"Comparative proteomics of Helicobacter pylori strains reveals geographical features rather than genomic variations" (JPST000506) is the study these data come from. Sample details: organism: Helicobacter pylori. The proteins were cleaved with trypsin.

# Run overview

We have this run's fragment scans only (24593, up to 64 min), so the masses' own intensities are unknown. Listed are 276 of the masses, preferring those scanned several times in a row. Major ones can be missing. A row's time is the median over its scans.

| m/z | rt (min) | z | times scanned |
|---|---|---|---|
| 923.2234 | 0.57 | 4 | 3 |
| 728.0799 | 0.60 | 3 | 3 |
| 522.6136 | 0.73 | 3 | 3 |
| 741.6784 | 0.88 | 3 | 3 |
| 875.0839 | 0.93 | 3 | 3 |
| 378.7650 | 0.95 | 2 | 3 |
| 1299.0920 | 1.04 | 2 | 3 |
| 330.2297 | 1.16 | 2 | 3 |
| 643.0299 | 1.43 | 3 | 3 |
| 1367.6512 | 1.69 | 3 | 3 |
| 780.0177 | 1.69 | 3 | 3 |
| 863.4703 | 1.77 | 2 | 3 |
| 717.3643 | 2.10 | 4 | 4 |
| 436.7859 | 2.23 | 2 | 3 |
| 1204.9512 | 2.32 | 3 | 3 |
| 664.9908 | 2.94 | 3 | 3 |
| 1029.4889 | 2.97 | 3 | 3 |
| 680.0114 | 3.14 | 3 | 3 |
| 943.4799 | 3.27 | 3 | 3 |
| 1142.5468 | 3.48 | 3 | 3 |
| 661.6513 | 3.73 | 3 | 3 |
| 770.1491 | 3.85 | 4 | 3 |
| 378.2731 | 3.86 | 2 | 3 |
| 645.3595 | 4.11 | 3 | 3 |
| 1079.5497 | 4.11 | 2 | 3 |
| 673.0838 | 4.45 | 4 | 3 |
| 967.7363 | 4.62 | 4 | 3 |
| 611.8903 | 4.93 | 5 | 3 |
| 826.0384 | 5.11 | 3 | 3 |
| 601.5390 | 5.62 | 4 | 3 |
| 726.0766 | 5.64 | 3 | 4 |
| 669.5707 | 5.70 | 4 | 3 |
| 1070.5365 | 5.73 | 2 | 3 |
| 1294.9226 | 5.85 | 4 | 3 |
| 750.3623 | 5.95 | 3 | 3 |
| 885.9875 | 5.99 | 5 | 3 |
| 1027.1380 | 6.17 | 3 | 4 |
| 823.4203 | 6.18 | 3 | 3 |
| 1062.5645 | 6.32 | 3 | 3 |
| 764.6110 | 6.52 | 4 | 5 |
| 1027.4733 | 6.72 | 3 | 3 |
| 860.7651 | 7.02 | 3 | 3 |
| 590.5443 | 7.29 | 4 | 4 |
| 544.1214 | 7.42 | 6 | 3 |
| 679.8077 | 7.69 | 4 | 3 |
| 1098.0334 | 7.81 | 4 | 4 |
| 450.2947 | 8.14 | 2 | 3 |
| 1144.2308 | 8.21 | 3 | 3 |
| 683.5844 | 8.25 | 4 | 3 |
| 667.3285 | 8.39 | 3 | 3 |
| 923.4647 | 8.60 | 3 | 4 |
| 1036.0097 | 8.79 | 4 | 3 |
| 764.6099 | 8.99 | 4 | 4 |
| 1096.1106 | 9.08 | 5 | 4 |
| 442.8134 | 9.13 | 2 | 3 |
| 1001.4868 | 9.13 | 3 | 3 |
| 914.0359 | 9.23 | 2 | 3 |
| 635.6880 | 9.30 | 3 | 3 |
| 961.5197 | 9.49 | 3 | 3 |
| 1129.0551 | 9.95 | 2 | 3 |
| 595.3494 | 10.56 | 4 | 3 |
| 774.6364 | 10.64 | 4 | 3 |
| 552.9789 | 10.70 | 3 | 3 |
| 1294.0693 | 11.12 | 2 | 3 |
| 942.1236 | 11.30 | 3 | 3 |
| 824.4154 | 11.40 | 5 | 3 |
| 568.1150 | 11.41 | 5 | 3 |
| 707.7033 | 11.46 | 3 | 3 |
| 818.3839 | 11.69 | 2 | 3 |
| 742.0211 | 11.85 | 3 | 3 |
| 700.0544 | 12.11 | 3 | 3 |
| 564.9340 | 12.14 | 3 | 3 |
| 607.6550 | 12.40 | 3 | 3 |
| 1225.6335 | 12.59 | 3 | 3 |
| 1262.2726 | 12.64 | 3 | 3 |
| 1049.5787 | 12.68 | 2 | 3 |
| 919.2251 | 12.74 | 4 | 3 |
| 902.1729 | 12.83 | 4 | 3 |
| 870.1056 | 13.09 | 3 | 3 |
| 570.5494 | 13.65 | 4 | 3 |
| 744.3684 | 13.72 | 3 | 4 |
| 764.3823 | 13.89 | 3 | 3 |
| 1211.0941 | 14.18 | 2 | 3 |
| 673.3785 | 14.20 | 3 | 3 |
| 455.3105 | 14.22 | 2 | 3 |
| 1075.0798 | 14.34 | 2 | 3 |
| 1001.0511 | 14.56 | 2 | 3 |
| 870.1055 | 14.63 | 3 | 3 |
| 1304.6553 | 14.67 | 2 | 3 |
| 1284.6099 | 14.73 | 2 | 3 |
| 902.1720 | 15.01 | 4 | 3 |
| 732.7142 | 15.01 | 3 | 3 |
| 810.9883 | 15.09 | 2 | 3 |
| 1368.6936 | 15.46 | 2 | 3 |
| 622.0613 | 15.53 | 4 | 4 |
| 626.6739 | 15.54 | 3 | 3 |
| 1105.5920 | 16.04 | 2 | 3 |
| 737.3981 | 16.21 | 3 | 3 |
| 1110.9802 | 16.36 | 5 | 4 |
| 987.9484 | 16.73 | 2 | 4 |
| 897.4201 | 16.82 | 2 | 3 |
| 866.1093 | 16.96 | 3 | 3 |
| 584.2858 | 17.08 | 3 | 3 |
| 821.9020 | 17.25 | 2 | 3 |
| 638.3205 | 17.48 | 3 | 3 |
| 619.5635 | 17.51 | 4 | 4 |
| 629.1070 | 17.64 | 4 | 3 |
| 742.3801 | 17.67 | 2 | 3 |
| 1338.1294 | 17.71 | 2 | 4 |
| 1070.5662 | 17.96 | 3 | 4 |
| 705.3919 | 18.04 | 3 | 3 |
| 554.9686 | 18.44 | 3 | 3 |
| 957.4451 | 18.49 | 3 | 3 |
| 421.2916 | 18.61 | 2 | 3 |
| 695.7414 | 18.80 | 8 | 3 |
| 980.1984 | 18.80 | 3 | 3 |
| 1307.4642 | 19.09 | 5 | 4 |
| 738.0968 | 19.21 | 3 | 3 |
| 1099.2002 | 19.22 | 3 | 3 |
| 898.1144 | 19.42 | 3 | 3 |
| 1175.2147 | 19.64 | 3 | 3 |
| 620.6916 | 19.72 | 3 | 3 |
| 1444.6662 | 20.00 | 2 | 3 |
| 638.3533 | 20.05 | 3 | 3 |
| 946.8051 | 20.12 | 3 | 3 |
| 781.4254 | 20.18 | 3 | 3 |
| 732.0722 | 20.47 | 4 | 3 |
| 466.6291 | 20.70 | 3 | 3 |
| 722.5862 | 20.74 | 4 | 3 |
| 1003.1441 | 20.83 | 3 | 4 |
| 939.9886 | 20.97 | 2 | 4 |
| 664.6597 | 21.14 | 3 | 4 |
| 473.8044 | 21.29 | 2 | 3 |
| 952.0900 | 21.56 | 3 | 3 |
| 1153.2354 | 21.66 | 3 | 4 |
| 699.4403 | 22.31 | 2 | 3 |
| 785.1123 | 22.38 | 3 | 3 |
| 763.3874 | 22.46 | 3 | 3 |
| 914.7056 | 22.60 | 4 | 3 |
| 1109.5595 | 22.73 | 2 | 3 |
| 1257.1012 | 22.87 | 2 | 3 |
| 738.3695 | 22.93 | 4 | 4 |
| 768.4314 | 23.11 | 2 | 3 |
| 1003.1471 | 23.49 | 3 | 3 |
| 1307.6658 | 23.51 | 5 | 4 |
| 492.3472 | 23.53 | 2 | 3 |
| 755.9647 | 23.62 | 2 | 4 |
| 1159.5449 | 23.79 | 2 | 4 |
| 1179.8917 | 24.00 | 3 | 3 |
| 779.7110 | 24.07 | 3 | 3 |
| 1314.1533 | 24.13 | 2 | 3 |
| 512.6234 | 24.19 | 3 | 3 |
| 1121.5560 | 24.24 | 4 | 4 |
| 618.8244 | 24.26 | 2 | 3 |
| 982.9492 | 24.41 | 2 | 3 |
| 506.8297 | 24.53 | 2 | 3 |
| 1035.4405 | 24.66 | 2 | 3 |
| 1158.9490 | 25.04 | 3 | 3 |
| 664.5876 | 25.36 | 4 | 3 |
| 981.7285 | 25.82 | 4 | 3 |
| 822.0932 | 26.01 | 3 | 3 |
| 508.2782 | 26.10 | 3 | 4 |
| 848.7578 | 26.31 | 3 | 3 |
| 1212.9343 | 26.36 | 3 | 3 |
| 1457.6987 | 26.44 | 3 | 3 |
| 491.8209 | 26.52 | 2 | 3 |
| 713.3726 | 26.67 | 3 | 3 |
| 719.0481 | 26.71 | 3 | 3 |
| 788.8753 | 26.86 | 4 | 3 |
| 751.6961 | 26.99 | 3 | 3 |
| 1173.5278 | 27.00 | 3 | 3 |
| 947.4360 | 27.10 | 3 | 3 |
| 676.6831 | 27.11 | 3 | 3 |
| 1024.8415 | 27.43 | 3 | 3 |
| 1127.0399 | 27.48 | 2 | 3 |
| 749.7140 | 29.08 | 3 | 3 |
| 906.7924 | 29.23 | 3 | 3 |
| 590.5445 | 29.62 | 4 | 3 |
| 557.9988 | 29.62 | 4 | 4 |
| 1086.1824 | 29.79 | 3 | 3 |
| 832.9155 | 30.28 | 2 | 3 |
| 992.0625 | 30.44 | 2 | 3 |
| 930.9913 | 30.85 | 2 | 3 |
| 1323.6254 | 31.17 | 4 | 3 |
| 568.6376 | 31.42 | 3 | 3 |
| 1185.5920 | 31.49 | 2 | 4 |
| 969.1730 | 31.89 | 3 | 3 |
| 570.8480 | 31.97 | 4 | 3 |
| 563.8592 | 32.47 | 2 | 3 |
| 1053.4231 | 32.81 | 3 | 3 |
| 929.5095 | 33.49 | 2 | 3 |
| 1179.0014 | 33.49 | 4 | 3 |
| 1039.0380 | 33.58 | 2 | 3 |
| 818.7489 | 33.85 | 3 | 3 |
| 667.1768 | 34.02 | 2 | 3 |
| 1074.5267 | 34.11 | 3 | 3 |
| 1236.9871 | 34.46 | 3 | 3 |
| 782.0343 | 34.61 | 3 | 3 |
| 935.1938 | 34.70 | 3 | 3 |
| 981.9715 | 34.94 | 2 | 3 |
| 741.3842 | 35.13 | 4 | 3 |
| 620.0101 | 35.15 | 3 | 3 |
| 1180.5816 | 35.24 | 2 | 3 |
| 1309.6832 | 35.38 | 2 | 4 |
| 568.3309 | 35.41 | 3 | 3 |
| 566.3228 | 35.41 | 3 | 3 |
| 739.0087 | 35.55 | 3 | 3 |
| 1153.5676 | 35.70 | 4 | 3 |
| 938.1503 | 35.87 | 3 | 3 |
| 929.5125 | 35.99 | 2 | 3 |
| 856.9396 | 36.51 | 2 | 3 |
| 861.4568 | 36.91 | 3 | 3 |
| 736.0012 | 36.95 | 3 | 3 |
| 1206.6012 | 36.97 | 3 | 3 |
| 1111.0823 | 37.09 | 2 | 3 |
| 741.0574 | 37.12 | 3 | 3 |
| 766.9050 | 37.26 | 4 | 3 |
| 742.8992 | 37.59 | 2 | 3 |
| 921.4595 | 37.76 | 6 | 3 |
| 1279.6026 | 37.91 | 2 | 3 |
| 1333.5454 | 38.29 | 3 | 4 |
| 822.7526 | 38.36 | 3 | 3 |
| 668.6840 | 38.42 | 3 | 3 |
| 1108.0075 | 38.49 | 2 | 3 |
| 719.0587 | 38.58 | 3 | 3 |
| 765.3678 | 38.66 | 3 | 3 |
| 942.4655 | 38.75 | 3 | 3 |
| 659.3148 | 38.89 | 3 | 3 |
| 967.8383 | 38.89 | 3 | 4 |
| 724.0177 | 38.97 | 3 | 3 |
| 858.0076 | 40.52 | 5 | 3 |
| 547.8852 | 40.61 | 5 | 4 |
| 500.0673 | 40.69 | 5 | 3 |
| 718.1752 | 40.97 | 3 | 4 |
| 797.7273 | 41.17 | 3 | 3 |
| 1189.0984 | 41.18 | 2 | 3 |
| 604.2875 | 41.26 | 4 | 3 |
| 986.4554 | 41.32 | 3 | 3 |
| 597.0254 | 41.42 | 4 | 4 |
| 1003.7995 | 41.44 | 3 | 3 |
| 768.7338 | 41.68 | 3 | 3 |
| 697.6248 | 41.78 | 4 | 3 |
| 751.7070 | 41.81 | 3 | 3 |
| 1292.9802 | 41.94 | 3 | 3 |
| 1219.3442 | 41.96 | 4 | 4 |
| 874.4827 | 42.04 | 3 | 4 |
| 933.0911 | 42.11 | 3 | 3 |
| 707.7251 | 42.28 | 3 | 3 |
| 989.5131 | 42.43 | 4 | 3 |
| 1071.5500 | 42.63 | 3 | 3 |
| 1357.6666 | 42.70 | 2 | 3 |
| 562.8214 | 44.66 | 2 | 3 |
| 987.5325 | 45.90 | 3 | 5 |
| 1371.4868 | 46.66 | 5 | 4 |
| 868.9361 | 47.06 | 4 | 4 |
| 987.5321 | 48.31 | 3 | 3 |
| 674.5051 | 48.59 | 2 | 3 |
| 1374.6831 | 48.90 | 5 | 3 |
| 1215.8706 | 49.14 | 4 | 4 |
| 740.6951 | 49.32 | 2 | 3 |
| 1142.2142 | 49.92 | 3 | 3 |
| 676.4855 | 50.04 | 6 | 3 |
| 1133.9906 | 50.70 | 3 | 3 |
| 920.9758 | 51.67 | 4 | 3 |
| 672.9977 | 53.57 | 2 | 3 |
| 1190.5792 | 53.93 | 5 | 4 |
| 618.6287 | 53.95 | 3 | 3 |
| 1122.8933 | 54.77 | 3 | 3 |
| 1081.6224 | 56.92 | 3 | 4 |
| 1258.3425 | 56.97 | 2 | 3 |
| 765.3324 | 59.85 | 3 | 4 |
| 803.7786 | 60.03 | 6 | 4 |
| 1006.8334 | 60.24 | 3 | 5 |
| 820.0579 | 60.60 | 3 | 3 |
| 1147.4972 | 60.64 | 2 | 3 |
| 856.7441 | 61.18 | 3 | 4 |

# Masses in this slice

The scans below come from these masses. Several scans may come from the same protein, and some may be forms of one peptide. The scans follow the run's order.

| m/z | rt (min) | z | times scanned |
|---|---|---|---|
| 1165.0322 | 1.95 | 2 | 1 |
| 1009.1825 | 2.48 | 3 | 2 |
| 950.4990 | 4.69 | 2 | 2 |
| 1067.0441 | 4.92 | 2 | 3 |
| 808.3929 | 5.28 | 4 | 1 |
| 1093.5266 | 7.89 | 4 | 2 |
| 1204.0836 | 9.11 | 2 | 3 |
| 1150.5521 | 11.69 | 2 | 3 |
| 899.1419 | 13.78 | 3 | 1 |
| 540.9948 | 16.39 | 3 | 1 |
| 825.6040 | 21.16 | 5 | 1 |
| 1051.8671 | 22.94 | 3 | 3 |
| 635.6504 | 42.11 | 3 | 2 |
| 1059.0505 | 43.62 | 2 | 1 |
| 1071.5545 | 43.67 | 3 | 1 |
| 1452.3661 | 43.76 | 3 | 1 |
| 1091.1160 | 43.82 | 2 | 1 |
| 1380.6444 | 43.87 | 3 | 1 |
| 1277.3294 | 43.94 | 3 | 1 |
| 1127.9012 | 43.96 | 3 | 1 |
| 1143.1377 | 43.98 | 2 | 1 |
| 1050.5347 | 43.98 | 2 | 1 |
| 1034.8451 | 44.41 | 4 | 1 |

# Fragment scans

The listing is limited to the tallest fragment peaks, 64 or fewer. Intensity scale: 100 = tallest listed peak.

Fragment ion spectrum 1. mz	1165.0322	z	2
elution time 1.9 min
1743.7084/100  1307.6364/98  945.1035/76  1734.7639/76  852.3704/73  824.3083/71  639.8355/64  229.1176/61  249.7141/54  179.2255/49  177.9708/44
ID: no confident match

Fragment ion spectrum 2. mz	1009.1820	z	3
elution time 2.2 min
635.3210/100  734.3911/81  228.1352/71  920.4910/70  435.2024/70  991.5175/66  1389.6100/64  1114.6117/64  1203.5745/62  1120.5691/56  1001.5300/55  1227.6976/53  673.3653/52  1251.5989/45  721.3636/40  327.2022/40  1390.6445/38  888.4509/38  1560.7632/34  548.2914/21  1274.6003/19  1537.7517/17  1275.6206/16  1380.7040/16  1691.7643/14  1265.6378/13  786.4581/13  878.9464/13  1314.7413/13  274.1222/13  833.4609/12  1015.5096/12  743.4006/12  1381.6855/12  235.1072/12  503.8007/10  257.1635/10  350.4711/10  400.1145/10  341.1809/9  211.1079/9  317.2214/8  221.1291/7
ID: KMTGLEEVLLLSSSGTGAMEASVVSLC(+57.02)QK
Reliability: 0.99
Protein: Alanine--glyoxylate aminotransferase family protein (HG562_03265, A0AAE7TSC4)
Assignments:
* 635.3210 = y5+
* 734.3911 = y6+
* 920.4910 = y8+
* 435.2024 = y3+
* 991.5175 = y9+
* 1114.6117 = b10+
* 1120.5691 = y10+
* 1001.5300 = b9+
* 1227.6976 = b11+
* 1251.5989 = y11+
* 888.4509 = b8+
* 548.2914 = y4+
* 1537.7517 = y15+
* 878.9464 = b18-H2O++
* 1314.7413 = b12+
* 274.1222 = LC(+57.02) internal
* 833.4609 = y7+
* 257.1635 = y2-H2O+

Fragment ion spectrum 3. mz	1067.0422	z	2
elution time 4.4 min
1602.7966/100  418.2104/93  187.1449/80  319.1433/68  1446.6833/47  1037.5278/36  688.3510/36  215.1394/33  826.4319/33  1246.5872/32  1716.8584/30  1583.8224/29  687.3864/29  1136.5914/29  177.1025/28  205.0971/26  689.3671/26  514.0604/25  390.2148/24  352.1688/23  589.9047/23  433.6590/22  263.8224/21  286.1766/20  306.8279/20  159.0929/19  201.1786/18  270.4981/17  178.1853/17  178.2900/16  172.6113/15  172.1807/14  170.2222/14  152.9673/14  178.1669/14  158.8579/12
ID: GFNVIGVSIDSEQVHFAWK
Reliability: 0.90
Protein: Alkyl hydroperoxide reductase C (ahpC, P21762)
Assignments:
* 1602.7966 = y14+
* 418.2104 = b4+
* 319.1433 = b3+
* 1446.6833 = y12+
* 688.3510 = y5+
* 1246.5872 = y10+
* 687.3864 = b7+
* 177.1025 = a2+
* 205.0971 = b2+
* 390.2148 = a4+
* 159.0929 = immonium W

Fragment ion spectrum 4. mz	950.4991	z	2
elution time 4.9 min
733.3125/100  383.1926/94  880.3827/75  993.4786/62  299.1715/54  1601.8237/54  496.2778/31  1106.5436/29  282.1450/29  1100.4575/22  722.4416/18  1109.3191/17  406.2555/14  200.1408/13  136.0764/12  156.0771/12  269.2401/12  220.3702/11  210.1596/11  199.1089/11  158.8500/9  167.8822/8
ID: QGLPGLDLIIFPEYSTH
Reliability: 0.90
Protein: Aliphatic amidase (amiE, O25067)
Assignments:
* 733.3125 = y6+
* 383.1926 = PGLD internal
* 880.3827 = y7+
* 993.4786 = y8+
* 299.1715 = b3+
* 1601.8237 = y14+
* 496.2778 = PGLDL internal
* 1106.5436 = y9+
* 282.1450 = b3-NH3+
* 136.0764 = immonium Y
* 156.0771 = y1+

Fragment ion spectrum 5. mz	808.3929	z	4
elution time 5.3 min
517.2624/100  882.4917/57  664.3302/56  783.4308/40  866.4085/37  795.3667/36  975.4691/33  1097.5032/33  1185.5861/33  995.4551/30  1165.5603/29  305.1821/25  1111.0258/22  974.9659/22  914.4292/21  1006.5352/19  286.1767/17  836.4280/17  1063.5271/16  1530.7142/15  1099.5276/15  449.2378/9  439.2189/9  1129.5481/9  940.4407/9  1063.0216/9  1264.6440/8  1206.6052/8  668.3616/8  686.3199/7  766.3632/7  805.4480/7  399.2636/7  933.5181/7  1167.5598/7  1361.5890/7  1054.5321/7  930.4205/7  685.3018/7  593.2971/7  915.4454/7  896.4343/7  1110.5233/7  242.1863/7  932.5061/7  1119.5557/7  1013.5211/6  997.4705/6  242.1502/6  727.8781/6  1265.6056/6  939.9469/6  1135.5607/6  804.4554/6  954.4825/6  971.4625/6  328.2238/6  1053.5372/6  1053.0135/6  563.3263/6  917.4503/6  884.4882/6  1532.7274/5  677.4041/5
ID: unidentified
Several fragments fit a peptide of similar m/z: TLLKPDDVMDGVASM(+15.99)IHEVGIEAMFPDGTK/4 at m/z 808.89, with y3+ 305.1821, b3+ 328.2238, y5+ 517.2624, y6+ 664.3302, y7+ 795.3667, y8+ 866.4085, b8+ 882.4917, y9+ 995.4551, y11+ 1165.5603, b11+ 1185.5861

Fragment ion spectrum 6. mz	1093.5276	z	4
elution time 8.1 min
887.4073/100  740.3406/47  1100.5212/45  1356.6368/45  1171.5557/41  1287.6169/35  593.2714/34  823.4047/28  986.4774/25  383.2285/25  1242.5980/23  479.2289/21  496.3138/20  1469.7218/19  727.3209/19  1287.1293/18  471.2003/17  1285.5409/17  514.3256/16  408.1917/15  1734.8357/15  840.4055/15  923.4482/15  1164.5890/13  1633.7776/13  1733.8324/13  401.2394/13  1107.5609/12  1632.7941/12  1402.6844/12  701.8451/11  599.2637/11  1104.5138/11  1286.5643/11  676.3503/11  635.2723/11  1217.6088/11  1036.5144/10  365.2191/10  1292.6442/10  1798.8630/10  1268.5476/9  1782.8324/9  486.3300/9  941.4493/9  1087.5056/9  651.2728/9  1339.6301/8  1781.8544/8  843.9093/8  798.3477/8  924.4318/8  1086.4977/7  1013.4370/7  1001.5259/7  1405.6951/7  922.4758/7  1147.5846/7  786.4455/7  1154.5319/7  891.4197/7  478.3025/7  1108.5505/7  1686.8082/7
ID: VLSTIGSQTNYGTNTNFPNMQQQLTYLNAANVFFNAM(+15.99)NK
Reliability: 0.99
Protein: a variant or close relative of Adhesin (alpA, A0PAR6)
Assignments:
* 887.4073 = y7+
* 740.3406 = y6+
* 1100.5212 = y9+
* 1356.6368 = y12+
* 1171.5557 = y10+
* 593.2714 = y5+
* 823.4047 = y7-CH4SO+
* 986.4774 = y8+
* 383.2285 = b4-H2O+
* 1242.5980 = y11+
* 479.2289 = y4+
* 496.3138 = b5-H2O+
* 1469.7218 = y13+
* 727.3209 = PNMQQQ internal
* 1287.1293 = y22++
* 471.2003 = PNMQ internal
* 514.3256 = b5+
* 408.1917 = y3+
* 1734.8357 = y15+ 13C
* 1164.5890 = b11+
* 1633.7776 = b16-H2O+
* 1733.8324 = y15+
* 401.2394 = b4+
* 1107.5609 = y10-CH4SO+
* 1632.7941 = y14+
* 599.2637 = PNMQQ internal
* 1292.6442 = y12-CH4SO+
* 1798.8630 = b17+
* 486.3300 = a5+
* 1001.5259 = b10+
* 922.4758 = y8-CH4SO+
* 1154.5319 = y10-NH3+

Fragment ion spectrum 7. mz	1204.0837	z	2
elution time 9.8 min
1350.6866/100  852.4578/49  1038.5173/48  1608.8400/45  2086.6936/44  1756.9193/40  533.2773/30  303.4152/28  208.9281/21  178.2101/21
ID: SVDM(+15.99)GFFSGIQLAGETFQSTLR
Reliability: 0.60
Protein: Adhesin (alpA, A0PAR6), if the peptide is right
Assignments:
* 1350.6866 = y12+
* 852.4578 = y7+
* 1038.5173 = y9+

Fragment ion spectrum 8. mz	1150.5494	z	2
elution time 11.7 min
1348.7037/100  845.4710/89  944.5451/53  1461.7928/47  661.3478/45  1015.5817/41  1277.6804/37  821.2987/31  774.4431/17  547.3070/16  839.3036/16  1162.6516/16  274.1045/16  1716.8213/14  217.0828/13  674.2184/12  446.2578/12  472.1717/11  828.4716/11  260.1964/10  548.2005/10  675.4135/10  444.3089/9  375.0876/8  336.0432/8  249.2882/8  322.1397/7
ID: SGESEDSFIADFAVALNTGEIK
Reliability: 0.99
Protein: Enolase (eno, P48285)
Assignments:
* 1348.7037 = y13+
* 845.4710 = y8+
* 944.5451 = y9+
* 1461.7928 = y14+
* 661.3478 = y6+
* 1015.5817 = y10+
* 1277.6804 = y12+
* 821.2987 = b8-H2O+
* 774.4431 = y7+
* 547.3070 = y5+
* 839.3036 = b8+
* 1162.6516 = y11+
* 274.1045 = b3+
* 217.0828 = ES internal
* 674.2184 = b7-H2O+
* 446.2578 = y4+
* 472.1717 = b5-H2O+
* 260.1964 = y2+

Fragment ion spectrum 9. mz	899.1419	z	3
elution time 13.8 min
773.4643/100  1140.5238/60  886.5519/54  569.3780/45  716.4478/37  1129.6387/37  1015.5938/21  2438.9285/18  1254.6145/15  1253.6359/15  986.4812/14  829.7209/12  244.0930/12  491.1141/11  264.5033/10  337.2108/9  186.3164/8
ID: GRYAYSELEALEAINEIGFPAIIR
Reliability: 0.90
Protein: Carbamoyl phosphate synthase large chain (carB, A0ABD7CDI0)
Assignments:
* 773.4643 = y7+
* 1140.5238 = b10+
* 886.5519 = y8+
* 569.3780 = y5+
* 716.4478 = y6+
* 1129.6387 = y10+
* 1015.5938 = y9+
* 244.0930 = NE internal

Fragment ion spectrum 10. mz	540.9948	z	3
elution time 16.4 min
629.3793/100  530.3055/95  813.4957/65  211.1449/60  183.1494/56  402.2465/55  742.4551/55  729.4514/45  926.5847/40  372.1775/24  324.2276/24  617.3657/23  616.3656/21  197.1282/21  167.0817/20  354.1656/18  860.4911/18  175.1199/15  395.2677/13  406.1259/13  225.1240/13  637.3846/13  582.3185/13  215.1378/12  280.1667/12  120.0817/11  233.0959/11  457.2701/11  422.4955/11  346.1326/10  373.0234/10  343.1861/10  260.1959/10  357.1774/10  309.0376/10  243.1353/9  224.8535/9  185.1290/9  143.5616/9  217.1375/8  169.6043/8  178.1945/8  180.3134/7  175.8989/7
ID: ELEIPIIALVQLNR
Reliability: 0.99
Protein: Replicative DNA helicase DnaB (dnaB, O25916)
Assignments:
* 629.3793 = y5+
* 530.3055 = y4+
* 813.4957 = y7+
* 211.1449 = IP internal
* 183.1494 = IP-CO internal
* 402.2465 = y3+
* 742.4551 = y6+
* 926.5847 = y8+
* 372.1775 = b3+
* 324.2276 = IPI internal
* 354.1656 = b3-H2O+
* 175.1199 = y1+
* 395.2677 = PIIA internal
* 225.1240 = b2-H2O+
* 582.3185 = b5+
* 215.1378 = a2+
* 243.1353 = b2+
* 185.1290 = IA internal

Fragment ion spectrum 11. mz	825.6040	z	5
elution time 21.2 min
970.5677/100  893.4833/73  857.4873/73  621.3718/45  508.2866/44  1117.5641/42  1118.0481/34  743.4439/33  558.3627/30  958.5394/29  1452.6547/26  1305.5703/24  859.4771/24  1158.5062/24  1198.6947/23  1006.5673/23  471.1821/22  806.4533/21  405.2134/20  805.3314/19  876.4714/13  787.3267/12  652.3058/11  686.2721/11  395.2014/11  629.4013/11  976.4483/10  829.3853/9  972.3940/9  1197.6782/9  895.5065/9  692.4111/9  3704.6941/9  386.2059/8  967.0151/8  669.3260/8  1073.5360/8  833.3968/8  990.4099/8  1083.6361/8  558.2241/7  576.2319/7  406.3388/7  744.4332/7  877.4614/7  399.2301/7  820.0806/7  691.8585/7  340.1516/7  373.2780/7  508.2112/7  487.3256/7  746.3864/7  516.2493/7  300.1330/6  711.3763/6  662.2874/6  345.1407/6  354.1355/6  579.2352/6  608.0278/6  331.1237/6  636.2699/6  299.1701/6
ID: N(+0.98)GTSGASGATGQNGQTYSEQAIQYLQGQQNILNNAANLLK
Reliability: 0.85
Protein: a variant or close relative of Adhesin (alpA, A0PAR6)
Assignments:
* 970.5677 = y9+
* 857.4873 = y8+
* 743.4439 = y7+
* 558.3627 = y5+
* 471.1821 = b6-H2O+
* 405.2134 = IQY internal
* 805.3314 = b10+
* 787.3267 = b10-H2O+
* 686.2721 = b9-H2O+
* 629.4013 = y6+
* 972.3940 = b12-H2O+
* 1197.6782 = y11+
* 990.4099 = b12+
* 1083.6361 = y10+
* 558.2241 = b7-H2O+
* 576.2319 = b7+
* 373.2780 = y3+
* 487.3256 = y4+
* 300.1330 = GQN internal
* 345.1407 = SEQ internal
* 299.1701 = LQG internal

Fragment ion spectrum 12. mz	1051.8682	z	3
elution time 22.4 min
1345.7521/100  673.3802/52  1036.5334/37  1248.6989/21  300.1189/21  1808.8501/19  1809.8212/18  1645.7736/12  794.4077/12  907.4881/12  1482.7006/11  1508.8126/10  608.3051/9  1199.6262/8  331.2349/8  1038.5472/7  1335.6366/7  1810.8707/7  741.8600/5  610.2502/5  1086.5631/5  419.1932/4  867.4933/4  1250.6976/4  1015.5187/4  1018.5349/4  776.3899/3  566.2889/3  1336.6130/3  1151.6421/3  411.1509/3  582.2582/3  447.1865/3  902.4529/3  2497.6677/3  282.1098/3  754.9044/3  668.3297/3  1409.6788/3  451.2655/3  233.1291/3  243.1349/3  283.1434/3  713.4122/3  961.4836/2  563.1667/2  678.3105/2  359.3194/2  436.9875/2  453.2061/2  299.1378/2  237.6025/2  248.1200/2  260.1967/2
ID: IEEVHSVLEPSDFYYPPNGLFFEIALK
Reliability: 0.99
Protein: Replicative DNA helicase DnaB (dnaB, O25916)
Assignments:
* 1345.7521 = y12+
* 673.3802 = y12++
* 1036.5334 = b9+
* 1248.6989 = y11+
* 300.1189 = PSD internal
* 1808.8501 = b15+
* 1645.7736 = b14+
* 794.4077 = b7+
* 907.4881 = b8+
* 1482.7006 = b13+
* 1508.8126 = y13+
* 608.3051 = b5+
* 331.2349 = y3+
* 1335.6366 = b12+
* 741.8600 = b13++
* 610.2502 = PSDFY internal
* 867.4933 = y7+
* 1018.5349 = b9-H2O+
* 776.3899 = b7-H2O+
* 1151.6421 = y10+
* 447.1865 = PSDF internal
* 282.1098 = PSD-H2O internal
* 754.9044 = y13++
* 668.3297 = b12++
* 243.1349 = b2+
* 453.2061 = EVHS internal
* 260.1967 = y2+

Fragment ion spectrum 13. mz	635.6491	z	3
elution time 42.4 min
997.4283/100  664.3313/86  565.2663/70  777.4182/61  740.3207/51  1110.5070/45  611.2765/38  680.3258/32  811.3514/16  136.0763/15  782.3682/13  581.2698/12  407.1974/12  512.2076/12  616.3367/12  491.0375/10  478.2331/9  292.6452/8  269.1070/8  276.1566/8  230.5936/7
ID: no reliable match
Several fragments fit a peptide of similar m/z: HMGWVEAADLIVSAM(+15.99)EK/3 at m/z 634.97, with b2+ 269.1070, y2+ 276.1566, b4+ 512.2076, b5+ 611.2765, y6+ 680.3258, b6+ 740.3207, b7+ 811.3514, b10+ 1110.5070

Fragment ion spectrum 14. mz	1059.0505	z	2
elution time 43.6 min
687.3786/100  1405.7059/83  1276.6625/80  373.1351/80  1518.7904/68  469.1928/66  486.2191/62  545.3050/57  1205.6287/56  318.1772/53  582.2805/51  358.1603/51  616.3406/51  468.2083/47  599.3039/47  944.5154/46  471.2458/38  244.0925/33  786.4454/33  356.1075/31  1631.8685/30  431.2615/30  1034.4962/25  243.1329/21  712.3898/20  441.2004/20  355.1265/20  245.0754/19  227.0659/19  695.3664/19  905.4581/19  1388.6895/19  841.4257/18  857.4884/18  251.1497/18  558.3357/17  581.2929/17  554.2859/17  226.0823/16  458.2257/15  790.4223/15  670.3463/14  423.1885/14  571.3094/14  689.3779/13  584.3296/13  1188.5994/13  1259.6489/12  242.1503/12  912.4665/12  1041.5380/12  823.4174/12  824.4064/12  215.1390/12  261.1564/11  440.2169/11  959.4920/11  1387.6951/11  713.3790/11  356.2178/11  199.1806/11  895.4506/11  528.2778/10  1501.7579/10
ID: QDELLLEAFNSAVAANIGNK
Reliability: 0.99
Protein: Adhesin (alpA, A0PAR6)
Assignments:
* 687.3786 = y7+
* 1405.7059 = y14+
* 1276.6625 = y13+
* 373.1351 = b3+
* 1518.7904 = y15+
* 469.1928 = b4-NH3+
* 486.2191 = b4+
* 545.3050 = y5+
* 1205.6287 = y12+
* 318.1772 = y3+
* 582.2805 = b5-NH3+
* 358.1603 = DEL internal
* 616.3406 = y6+
* 468.2083 = b4-H2O+
* 599.3039 = b5+
* 944.5154 = y10+
* 471.2458 = DELL internal
* 244.0925 = b2+
* 786.4454 = y8+
* 356.1075 = b3-NH3+
* 1631.8685 = y16+
* 431.2615 = y4+
* 243.1329 = EL internal
* 712.3898 = b6+
* 355.1265 = b3-H2O+
* 245.0754 = DE internal
* 227.0659 = b2-NH3+
* 695.3664 = b6-NH3+
* 1388.6895 = y14-NH3+
* 841.4257 = b7+
* 857.4884 = y9+
* 581.2929 = b5-H2O+
* 226.0823 = b2-H2O+
* 458.2257 = a4+
* 670.3463 = y7-NH3+
* 571.3094 = a5+
* 1188.5994 = y12-NH3+
* 242.1503 = AVA internal
* 912.4665 = b8+
* 823.4174 = b7-H2O+
* 824.4064 = b7-NH3+
* 215.1390 = EL-CO internal
* 261.1564 = y2+
* 1387.6951 = y14-H2O+
* 356.2178 = ELL internal
* 528.2778 = y5-NH3+
* 1501.7579 = b14+

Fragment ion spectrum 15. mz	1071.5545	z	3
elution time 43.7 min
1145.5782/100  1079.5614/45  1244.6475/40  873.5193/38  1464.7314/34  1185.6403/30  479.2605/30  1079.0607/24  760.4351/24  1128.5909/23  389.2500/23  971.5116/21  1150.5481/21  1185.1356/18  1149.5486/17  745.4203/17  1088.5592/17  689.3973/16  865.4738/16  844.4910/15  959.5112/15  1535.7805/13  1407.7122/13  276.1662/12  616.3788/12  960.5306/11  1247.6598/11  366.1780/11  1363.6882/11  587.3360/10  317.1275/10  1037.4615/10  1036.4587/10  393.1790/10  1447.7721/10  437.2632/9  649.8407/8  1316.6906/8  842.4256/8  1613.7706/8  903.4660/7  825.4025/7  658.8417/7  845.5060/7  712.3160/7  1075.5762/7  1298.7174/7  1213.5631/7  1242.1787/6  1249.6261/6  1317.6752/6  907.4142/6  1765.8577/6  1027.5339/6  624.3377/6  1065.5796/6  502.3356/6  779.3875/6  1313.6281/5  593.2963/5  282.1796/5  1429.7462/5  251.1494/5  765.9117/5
ID: HLDIPIAISDATSLTEAGYVGEDVENILTR
Reliability: 0.99
Protein: ATP-dependent Clp protease ATP-binding subunit ClpX (clpX, O25926)
Assignments:
* 1145.5782 = y10+
* 1244.6475 = y11+
* 873.5193 = b8+
* 1464.7314 = y13+
* 479.2605 = b4+
* 760.4351 = b7+
* 389.2500 = y3+
* 745.4203 = y6+
* 1088.5592 = y9+
* 689.3973 = b6+
* 844.4910 = y7+
* 959.5112 = y8+
* 1535.7805 = y14+
* 1407.7122 = y12+
* 276.1662 = y2+
* 616.3788 = y5+
* 1247.6598 = b12+
* 366.1780 = b3+
* 1447.7721 = b14+
* 437.2632 = b8++
* 1316.6906 = b13-H2O+
* 903.4660 = b18++
* 658.8417 = b13-H2O++
* 1075.5762 = b10+
* 1765.8577 = y16+
* 624.3377 = b12++
* 502.3356 = y4+
* 282.1796 = PIA internal
* 251.1494 = b2+
* 765.9117 = b15-H2O++

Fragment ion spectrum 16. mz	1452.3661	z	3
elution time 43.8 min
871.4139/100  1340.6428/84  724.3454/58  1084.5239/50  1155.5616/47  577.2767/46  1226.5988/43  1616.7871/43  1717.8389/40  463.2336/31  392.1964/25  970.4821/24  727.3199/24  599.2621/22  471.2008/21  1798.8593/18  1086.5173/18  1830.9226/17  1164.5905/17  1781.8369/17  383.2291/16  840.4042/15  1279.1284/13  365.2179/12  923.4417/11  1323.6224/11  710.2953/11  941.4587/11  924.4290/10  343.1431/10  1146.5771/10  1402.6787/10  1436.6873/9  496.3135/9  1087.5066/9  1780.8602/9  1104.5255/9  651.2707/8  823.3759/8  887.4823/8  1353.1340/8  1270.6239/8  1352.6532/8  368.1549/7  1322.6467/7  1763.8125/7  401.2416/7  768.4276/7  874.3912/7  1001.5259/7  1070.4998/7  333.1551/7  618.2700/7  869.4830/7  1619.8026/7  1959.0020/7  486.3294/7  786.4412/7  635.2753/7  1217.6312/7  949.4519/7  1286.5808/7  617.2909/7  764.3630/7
Relative to scan 6, this peptide measures about 16.00 Da lighter. The peaks in common include that scan's b4+, b10+, b11+ and b17+. Moved by the same mass: that scan's y3+ to 392.1964, y4+ to 463.2336, y5+ to 577.2767, y6+ to 724.3454, y7+ to 871.4139.
ID: VLSTIGSQTNYGTNTNFPNMQQQLTYLNAANVFFNAMNK
Reliability: 0.99
Protein: a variant or close relative of Adhesin (alpA, A0PAR6)
Assignments:
* 871.4139 = y7+
* 1340.6428 = y12+
* 724.3454 = y6+
* 1084.5239 = y9+
* 1155.5616 = y10+
* 577.2767 = y5+
* 1226.5988 = y11+
* 1616.7871 = y14+
* 1717.8389 = y15+
* 463.2336 = y4+
* 392.1964 = y3+
* 970.4821 = y8+
* 727.3199 = PNMQQQ internal
* 599.2621 = PNMQQ internal
* 471.2008 = PNMQ internal
* 1798.8593 = b17+
* 1830.9226 = y16+
* 1164.5905 = b11+
* 1781.8369 = b17-NH3+
* 383.2291 = b4-H2O+
* 1279.1284 = y22++
* 1323.6224 = y12-NH3+
* 343.1431 = PNM internal
* 1146.5771 = b11-H2O+
* 496.3135 = b5-H2O+
* 1780.8602 = b17-H2O+
* 887.4823 = b9+
* 1352.6532 = y23++
* 401.2416 = b4+
* 768.4276 = b8-H2O+
* 1001.5259 = b10+
* 333.1551 = FNA internal
* 786.4412 = b8+

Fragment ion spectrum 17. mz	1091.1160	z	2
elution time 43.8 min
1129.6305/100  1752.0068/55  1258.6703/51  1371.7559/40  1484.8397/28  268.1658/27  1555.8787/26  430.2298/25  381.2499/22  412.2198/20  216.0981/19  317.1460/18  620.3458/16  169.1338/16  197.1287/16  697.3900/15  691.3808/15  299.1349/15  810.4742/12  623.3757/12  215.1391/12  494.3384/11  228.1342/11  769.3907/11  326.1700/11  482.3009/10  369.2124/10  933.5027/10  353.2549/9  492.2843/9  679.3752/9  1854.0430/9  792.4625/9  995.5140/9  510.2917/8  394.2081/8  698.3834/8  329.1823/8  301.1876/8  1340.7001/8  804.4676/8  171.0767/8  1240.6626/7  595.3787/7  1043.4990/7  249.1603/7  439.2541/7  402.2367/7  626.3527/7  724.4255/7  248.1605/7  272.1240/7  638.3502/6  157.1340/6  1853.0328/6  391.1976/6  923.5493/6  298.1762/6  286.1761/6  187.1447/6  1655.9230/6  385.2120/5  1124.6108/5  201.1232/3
ID: SGAITPVALLEPVEIAGAMITK
Reliability: 0.99
Protein: DNA ligase (ligA, A0AB37UZX3)
Assignments:
* 1129.6305 = y11+
* 1752.0068 = y17+
* 1258.6703 = y12+
* 1371.7559 = y13+
* 1484.8397 = y14+
* 268.1658 = PVA internal
* 1555.8787 = y15+
* 430.2298 = b5+
* 381.2499 = PVAL internal
* 412.2198 = b5-H2O+
* 216.0981 = b3+
* 620.3458 = y6+
* 169.1338 = PV-CO internal
* 197.1287 = PV internal
* 697.3900 = b8+
* 691.3808 = y7+
* 810.4742 = b9+
* 623.3757 = PVALLE internal
* 215.1391 = IT internal
* 326.1700 = EPV internal
* 369.2124 = TPVA internal
* 933.5027 = y9+
* 492.2843 = y4+
* 679.3752 = b8-H2O+
* 1854.0430 = y18+ 13C
* 792.4625 = b9-H2O+
* 510.2917 = PVEIA internal
* 329.1823 = b4+
* 301.1876 = a4+
* 804.4676 = y8+
* 1240.6626 = y12-H2O+
* 439.2541 = LEPV internal
* 402.2367 = a5+
* 626.3527 = b7+
* 248.1605 = y2+
* 1853.0328 = y18+
* 923.5493 = b10+
* 298.1762 = TPV internal
* 286.1761 = AIT internal
* 187.1447 = IT-CO internal

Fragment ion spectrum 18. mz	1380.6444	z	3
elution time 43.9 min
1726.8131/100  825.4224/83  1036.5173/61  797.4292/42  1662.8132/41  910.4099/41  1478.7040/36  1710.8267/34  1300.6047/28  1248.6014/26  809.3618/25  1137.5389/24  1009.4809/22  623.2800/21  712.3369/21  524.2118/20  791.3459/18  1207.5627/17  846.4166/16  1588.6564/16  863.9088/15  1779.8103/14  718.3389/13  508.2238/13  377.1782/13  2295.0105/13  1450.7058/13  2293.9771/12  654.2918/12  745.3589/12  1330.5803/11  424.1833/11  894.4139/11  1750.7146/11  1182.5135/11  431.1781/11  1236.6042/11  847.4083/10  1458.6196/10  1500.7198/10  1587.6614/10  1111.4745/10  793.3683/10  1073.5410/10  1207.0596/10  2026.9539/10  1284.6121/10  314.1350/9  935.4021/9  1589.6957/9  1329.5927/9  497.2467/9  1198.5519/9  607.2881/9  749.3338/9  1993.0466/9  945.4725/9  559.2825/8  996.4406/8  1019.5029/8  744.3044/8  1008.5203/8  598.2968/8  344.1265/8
ID: no confident match

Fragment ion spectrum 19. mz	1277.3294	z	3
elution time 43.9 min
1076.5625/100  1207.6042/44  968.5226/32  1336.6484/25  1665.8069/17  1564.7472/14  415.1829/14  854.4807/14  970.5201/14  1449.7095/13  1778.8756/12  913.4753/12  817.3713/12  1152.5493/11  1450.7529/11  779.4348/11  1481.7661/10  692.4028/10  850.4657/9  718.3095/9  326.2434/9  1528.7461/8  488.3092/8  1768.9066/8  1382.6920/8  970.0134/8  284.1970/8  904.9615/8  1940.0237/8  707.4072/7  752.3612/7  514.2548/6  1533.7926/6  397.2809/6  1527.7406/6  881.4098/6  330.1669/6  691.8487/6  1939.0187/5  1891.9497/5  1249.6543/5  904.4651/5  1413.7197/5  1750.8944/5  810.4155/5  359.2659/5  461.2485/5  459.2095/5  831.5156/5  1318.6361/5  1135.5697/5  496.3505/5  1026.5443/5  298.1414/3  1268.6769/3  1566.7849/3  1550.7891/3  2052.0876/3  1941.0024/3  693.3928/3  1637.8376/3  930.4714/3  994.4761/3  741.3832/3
ID: TLLEHLFNPTTDVSSIGLIITDLEMPEASGFEVIK
Reliability: 0.99
Protein: Chemotaxis protein CheV1 (cheV1, A0AAE7P7H1)
Assignments:
* 1076.5625 = y10+
* 1207.6042 = y11+
* 968.5226 = b8+
* 1336.6484 = y12+
* 1665.8069 = y15+
* 1564.7472 = y14+
* 415.1829 = PTTD internal
* 854.4807 = b7+
* 970.5201 = b18++ 13C
* 1449.7095 = y13+
* 1778.8756 = y16+
* 913.4753 = b17++
* 779.4348 = y7+
* 1481.7661 = b13+
* 692.4028 = y6+
* 850.4657 = y8+
* 488.3092 = y4+
* 1768.9066 = b16+
* 1382.6920 = b12+
* 970.0134 = b18++
* 284.1970 = IGL internal
* 904.9615 = b17-NH3++
* 1940.0237 = b18+ 13C
* 707.4072 = b6+
* 514.2548 = PTTDV internal
* 397.2809 = IGLI internal
* 330.1669 = ITD internal
* 691.8487 = b12++
* 1939.0187 = b18+
* 1891.9497 = y17+
* 1249.6543 = b11-H2O+
* 904.4651 = b17-H2O++
* 1750.8944 = b16-H2O+
* 359.2659 = y3+
* 459.2095 = TDLE internal
* 1318.6361 = y12-H2O+
* 1026.5443 = b19++
* 298.1414 = PEA internal
* 1550.7891 = b14-H2O+
* 2052.0876 = b19+
* 1637.8376 = b15-H2O+
* 741.3832 = b13++

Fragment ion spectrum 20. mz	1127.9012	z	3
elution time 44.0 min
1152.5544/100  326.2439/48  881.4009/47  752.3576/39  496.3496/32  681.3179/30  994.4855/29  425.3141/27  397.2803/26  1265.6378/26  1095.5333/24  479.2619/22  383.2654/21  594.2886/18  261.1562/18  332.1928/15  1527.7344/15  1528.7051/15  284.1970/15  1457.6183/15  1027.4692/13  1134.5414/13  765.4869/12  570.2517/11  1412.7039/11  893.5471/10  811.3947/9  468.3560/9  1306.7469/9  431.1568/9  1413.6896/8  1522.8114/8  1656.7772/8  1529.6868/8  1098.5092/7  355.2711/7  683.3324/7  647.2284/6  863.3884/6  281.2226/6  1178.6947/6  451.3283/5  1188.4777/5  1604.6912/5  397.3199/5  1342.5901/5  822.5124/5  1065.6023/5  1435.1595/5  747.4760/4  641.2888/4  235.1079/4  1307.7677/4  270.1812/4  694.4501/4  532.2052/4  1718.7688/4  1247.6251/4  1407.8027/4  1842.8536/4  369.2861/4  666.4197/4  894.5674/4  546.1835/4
ID: unknown

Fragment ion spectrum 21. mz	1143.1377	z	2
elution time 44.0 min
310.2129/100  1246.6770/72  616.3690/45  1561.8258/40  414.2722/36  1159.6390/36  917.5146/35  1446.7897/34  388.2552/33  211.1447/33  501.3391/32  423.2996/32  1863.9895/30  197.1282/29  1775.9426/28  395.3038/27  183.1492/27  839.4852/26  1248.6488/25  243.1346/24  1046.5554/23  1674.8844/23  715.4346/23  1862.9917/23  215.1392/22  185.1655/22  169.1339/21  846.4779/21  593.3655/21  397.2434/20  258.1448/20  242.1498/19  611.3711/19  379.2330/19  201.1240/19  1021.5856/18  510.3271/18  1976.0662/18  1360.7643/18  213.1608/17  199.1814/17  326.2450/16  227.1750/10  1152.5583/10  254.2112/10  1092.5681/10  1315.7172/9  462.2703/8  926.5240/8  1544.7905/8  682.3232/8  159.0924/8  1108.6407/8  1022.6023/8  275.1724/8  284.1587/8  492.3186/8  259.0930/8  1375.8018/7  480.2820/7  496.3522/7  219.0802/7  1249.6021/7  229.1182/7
ID: LPVLSTLDSISLEAMVDILQK
Reliability: 0.99
Protein: ATP-dependent Clp protease ATP-binding subunit ClpX (clpX, O25926)
Assignments:
* 310.2129 = b3+
* 1246.6770 = y11+
* 616.3690 = y5+
* 1561.8258 = y14+
* 1159.6390 = y10+
* 917.5146 = y8+
* 1446.7897 = y13+
* 388.2552 = y3+
* 211.1447 = b2+
* 501.3391 = y4+
* 423.2996 = b4+
* 1863.9895 = y17+ 13C
* 197.1282 = PV internal
* 1775.9426 = y16+
* 395.3038 = a4+
* 183.1492 = a2+
* 839.4852 = b8+
* 243.1346 = LE internal
* 1046.5554 = y9+
* 1674.8844 = y15+
* 715.4346 = y6+
* 1862.9917 = y17+
* 215.1392 = TL internal
* 185.1655 = VL-CO internal
* 169.1339 = PV-CO internal
* 846.4779 = y7+
* 593.3655 = b6-H2O+
* 397.2434 = PVLS internal
* 258.1448 = y2-NH3+
* 242.1498 = LQ internal
* 611.3711 = b6+
* 201.1240 = LS internal
* 1021.5856 = b10-H2O+
* 510.3271 = b5+
* 1976.0662 = y18+
* 213.1608 = VL internal
* 199.1814 = IL-CO internal
* 227.1750 = IL internal
* 926.5240 = b9+
* 1544.7905 = y14-NH3+
* 1108.6407 = b11-H2O+
* 275.1724 = y2+
* 492.3186 = b5-H2O+
* 229.1182 = LD internal

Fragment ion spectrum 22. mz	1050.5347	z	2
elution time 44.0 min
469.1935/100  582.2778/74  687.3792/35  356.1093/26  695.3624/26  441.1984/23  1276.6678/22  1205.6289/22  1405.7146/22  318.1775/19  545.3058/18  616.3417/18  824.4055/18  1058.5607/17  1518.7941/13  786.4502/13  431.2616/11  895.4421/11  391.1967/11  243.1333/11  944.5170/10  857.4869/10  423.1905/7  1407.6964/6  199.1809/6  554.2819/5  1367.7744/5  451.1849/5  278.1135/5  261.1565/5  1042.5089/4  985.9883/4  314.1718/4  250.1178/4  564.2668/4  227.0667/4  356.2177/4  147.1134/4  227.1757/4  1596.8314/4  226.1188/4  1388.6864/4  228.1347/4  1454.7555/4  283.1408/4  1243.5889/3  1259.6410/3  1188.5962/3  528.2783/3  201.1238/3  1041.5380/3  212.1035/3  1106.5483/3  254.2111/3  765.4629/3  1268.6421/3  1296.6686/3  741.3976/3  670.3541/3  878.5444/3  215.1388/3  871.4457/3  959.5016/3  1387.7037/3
Relative to scan 14, the neutral mass is about 17.03 Da lighter. Recurring here: scan 14's y7+, y8+, y9+, y10+, y12+, y13+, y14+ and y15+. Shifted by that mass: scan 14's b2+ to 227.0667, b3+ to 356.1093, b4+ to 469.1935, b5+ to 582.2778, b6+ to 695.3624.
ID: (-17.03)-QDELLLEAFNSAVAANIGNK
Reliability: 0.99
Protein: Adhesin (alpA, A0PAR6)
Assignments:
* 469.1935 = b4+
* 582.2778 = b5+
* 687.3792 = y7+
* 356.1093 = b3+
* 695.3624 = b6+
* 441.1984 = a4+
* 1276.6678 = y13+
* 1205.6289 = y12+
* 1405.7146 = y14+
* 318.1775 = y3+
* 545.3058 = y5+
* 616.3417 = y6+
* 824.4055 = b7+
* 1058.5607 = y11+
* 1518.7941 = y15+
* 786.4502 = y8+
* 431.2616 = y4+
* 895.4421 = b8+
* 243.1333 = EL internal
* 944.5170 = y10+
* 857.4869 = y9+
* 199.1809 = LL-CO internal
* 554.2819 = a5+
* 451.1849 = b4-H2O+
* 261.1565 = y2+
* 1042.5089 = b9+
* 314.1718 = LEA internal
* 564.2668 = b5-H2O+
* 227.0667 = b2+
* 356.2177 = ELL internal
* 147.1134 = y1+
* 227.1757 = LL internal
* 1388.6864 = y14-NH3+
* 228.1347 = NI internal
* 1243.5889 = b11+
* 1259.6410 = y13-NH3+
* 1188.5962 = y12-NH3+
* 528.2783 = y5-NH3+
* 1041.5380 = parent-H2O++
* 670.3541 = y7-NH3+
* 215.1388 = EL-CO internal
* 1387.7037 = y14-H2O+

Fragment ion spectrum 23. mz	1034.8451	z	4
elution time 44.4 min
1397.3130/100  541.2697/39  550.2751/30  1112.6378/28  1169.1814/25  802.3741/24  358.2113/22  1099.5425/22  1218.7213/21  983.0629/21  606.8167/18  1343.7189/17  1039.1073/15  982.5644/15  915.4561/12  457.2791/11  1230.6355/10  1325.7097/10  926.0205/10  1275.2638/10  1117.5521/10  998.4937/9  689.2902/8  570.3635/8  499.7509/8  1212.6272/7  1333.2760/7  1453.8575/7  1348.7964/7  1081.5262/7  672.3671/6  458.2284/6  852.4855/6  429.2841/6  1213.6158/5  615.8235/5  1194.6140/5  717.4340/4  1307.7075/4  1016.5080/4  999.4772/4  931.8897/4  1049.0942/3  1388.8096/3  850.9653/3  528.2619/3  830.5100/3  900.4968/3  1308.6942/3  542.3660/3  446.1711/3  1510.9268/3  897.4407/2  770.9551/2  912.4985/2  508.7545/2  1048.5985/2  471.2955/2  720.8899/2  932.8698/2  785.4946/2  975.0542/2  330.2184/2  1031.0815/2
ID: M(+15.99)GQIKEILTTLLPFVVLFLIFYFLIVRPQRQQQK
Reliability: 0.90
Protein: a variant or close relative of Sec translocon accessory complex subunit YajC (yajC, A0A7K1NZJ0)
Assignments:
* 1112.6378 = y17++
* 1169.1814 = y18++
* 358.2113 = LPF internal
* 1218.7213 = y19++
* 983.0629 = y15++ 13C
* 1039.1073 = y16++
* 982.5644 = y15++
* 457.2791 = LPFV internal
* 926.0205 = y14++
* 1333.2760 = y21-NH3++
* 852.4855 = y13++
* 770.9551 = y12++
* 912.4985 = y7+
* 471.2955 = LLPF internal

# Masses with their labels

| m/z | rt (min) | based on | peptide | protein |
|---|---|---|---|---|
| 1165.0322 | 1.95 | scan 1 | not assigned | - |
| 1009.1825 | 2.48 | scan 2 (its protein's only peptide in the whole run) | KMTGLEEVLLLSSSGTGAMEASVVSLC(+57.02)QK | Alanine--glyoxylate aminotransferase family protein (A0AAE7TSC4) (rests on one peptide) |
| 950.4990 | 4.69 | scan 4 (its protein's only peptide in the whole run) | QGLPGLDLIIFPEYSTH | amiE (rests on one peptide) |
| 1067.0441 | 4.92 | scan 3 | GFNVIGVSIDSEQVHFAWK | ahpC |
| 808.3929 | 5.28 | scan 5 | not assigned | - |
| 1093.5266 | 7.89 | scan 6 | VLSTIGSQTNYGTNTNFPNMQQQLTYLNAANVFFNAM(+15.99)NK | a variant or close relative of alpA |
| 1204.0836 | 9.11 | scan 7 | SVDM(+15.99)GFFSGIQLAGETFQSTLR (uncertain) | alpA, if the peptide is right |
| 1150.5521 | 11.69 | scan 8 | SGESEDSFIADFAVALNTGEIK | eno |
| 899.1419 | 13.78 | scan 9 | GRYAYSELEALEAINEIGFPAIIR | carB |
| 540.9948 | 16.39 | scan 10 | ELEIPIIALVQLNR | dnaB |
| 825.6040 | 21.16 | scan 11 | N(+0.98)GTSGASGATGQNGQTYSEQAIQYLQGQQNILNNAANLLK | a variant or close relative of alpA |
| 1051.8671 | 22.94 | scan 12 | IEEVHSVLEPSDFYYPPNGLFFEIALK | dnaB |
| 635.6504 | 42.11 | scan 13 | not assigned | - |
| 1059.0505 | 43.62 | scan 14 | QDELLLEAFNSAVAANIGNK | alpA |
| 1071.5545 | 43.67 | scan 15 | HLDIPIAISDATSLTEAGYVGEDVENILTR | clpX |
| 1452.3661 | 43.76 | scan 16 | VLSTIGSQTNYGTNTNFPNMQQQLTYLNAANVFFNAMNK | a variant or close relative of alpA |
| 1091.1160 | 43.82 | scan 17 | SGAITPVALLEPVEIAGAMITK | ligA |
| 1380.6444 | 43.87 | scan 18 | not assigned | - |
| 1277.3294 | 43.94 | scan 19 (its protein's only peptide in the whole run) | TLLEHLFNPTTDVSSIGLIITDLEMPEASGFEVIK | cheV1 (rests on one peptide) |
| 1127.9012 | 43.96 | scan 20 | not assigned | - |
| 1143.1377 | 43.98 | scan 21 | LPVLSTLDSISLEAMVDILQK | clpX |
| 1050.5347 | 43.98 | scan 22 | (-17.03)-QDELLLEAFNSAVAANIGNK | alpA |
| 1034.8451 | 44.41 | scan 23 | M(+15.99)GQIKEILTTLLPFVVLFLIFYFLIVRPQRQQQK | a variant or close relative of yajC |

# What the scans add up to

- Scans 6, 11, 14, 16 and 22: 3 peptides of Adhesin (alpA, A0PAR6) or of its close relatives. Scan 7 may belong here too.
- Scans 10 and 12: 2 peptides of Replicative DNA helicase DnaB (dnaB, O25916). These scans cover residues 28-54 and 344-357 of its 488 residues.
- Scans 15 and 21: 2 peptides of ATP-dependent Clp protease ATP-binding subunit ClpX (clpX, O25926). These scans cover residues 165-194 and 334-354 of its 446 residues.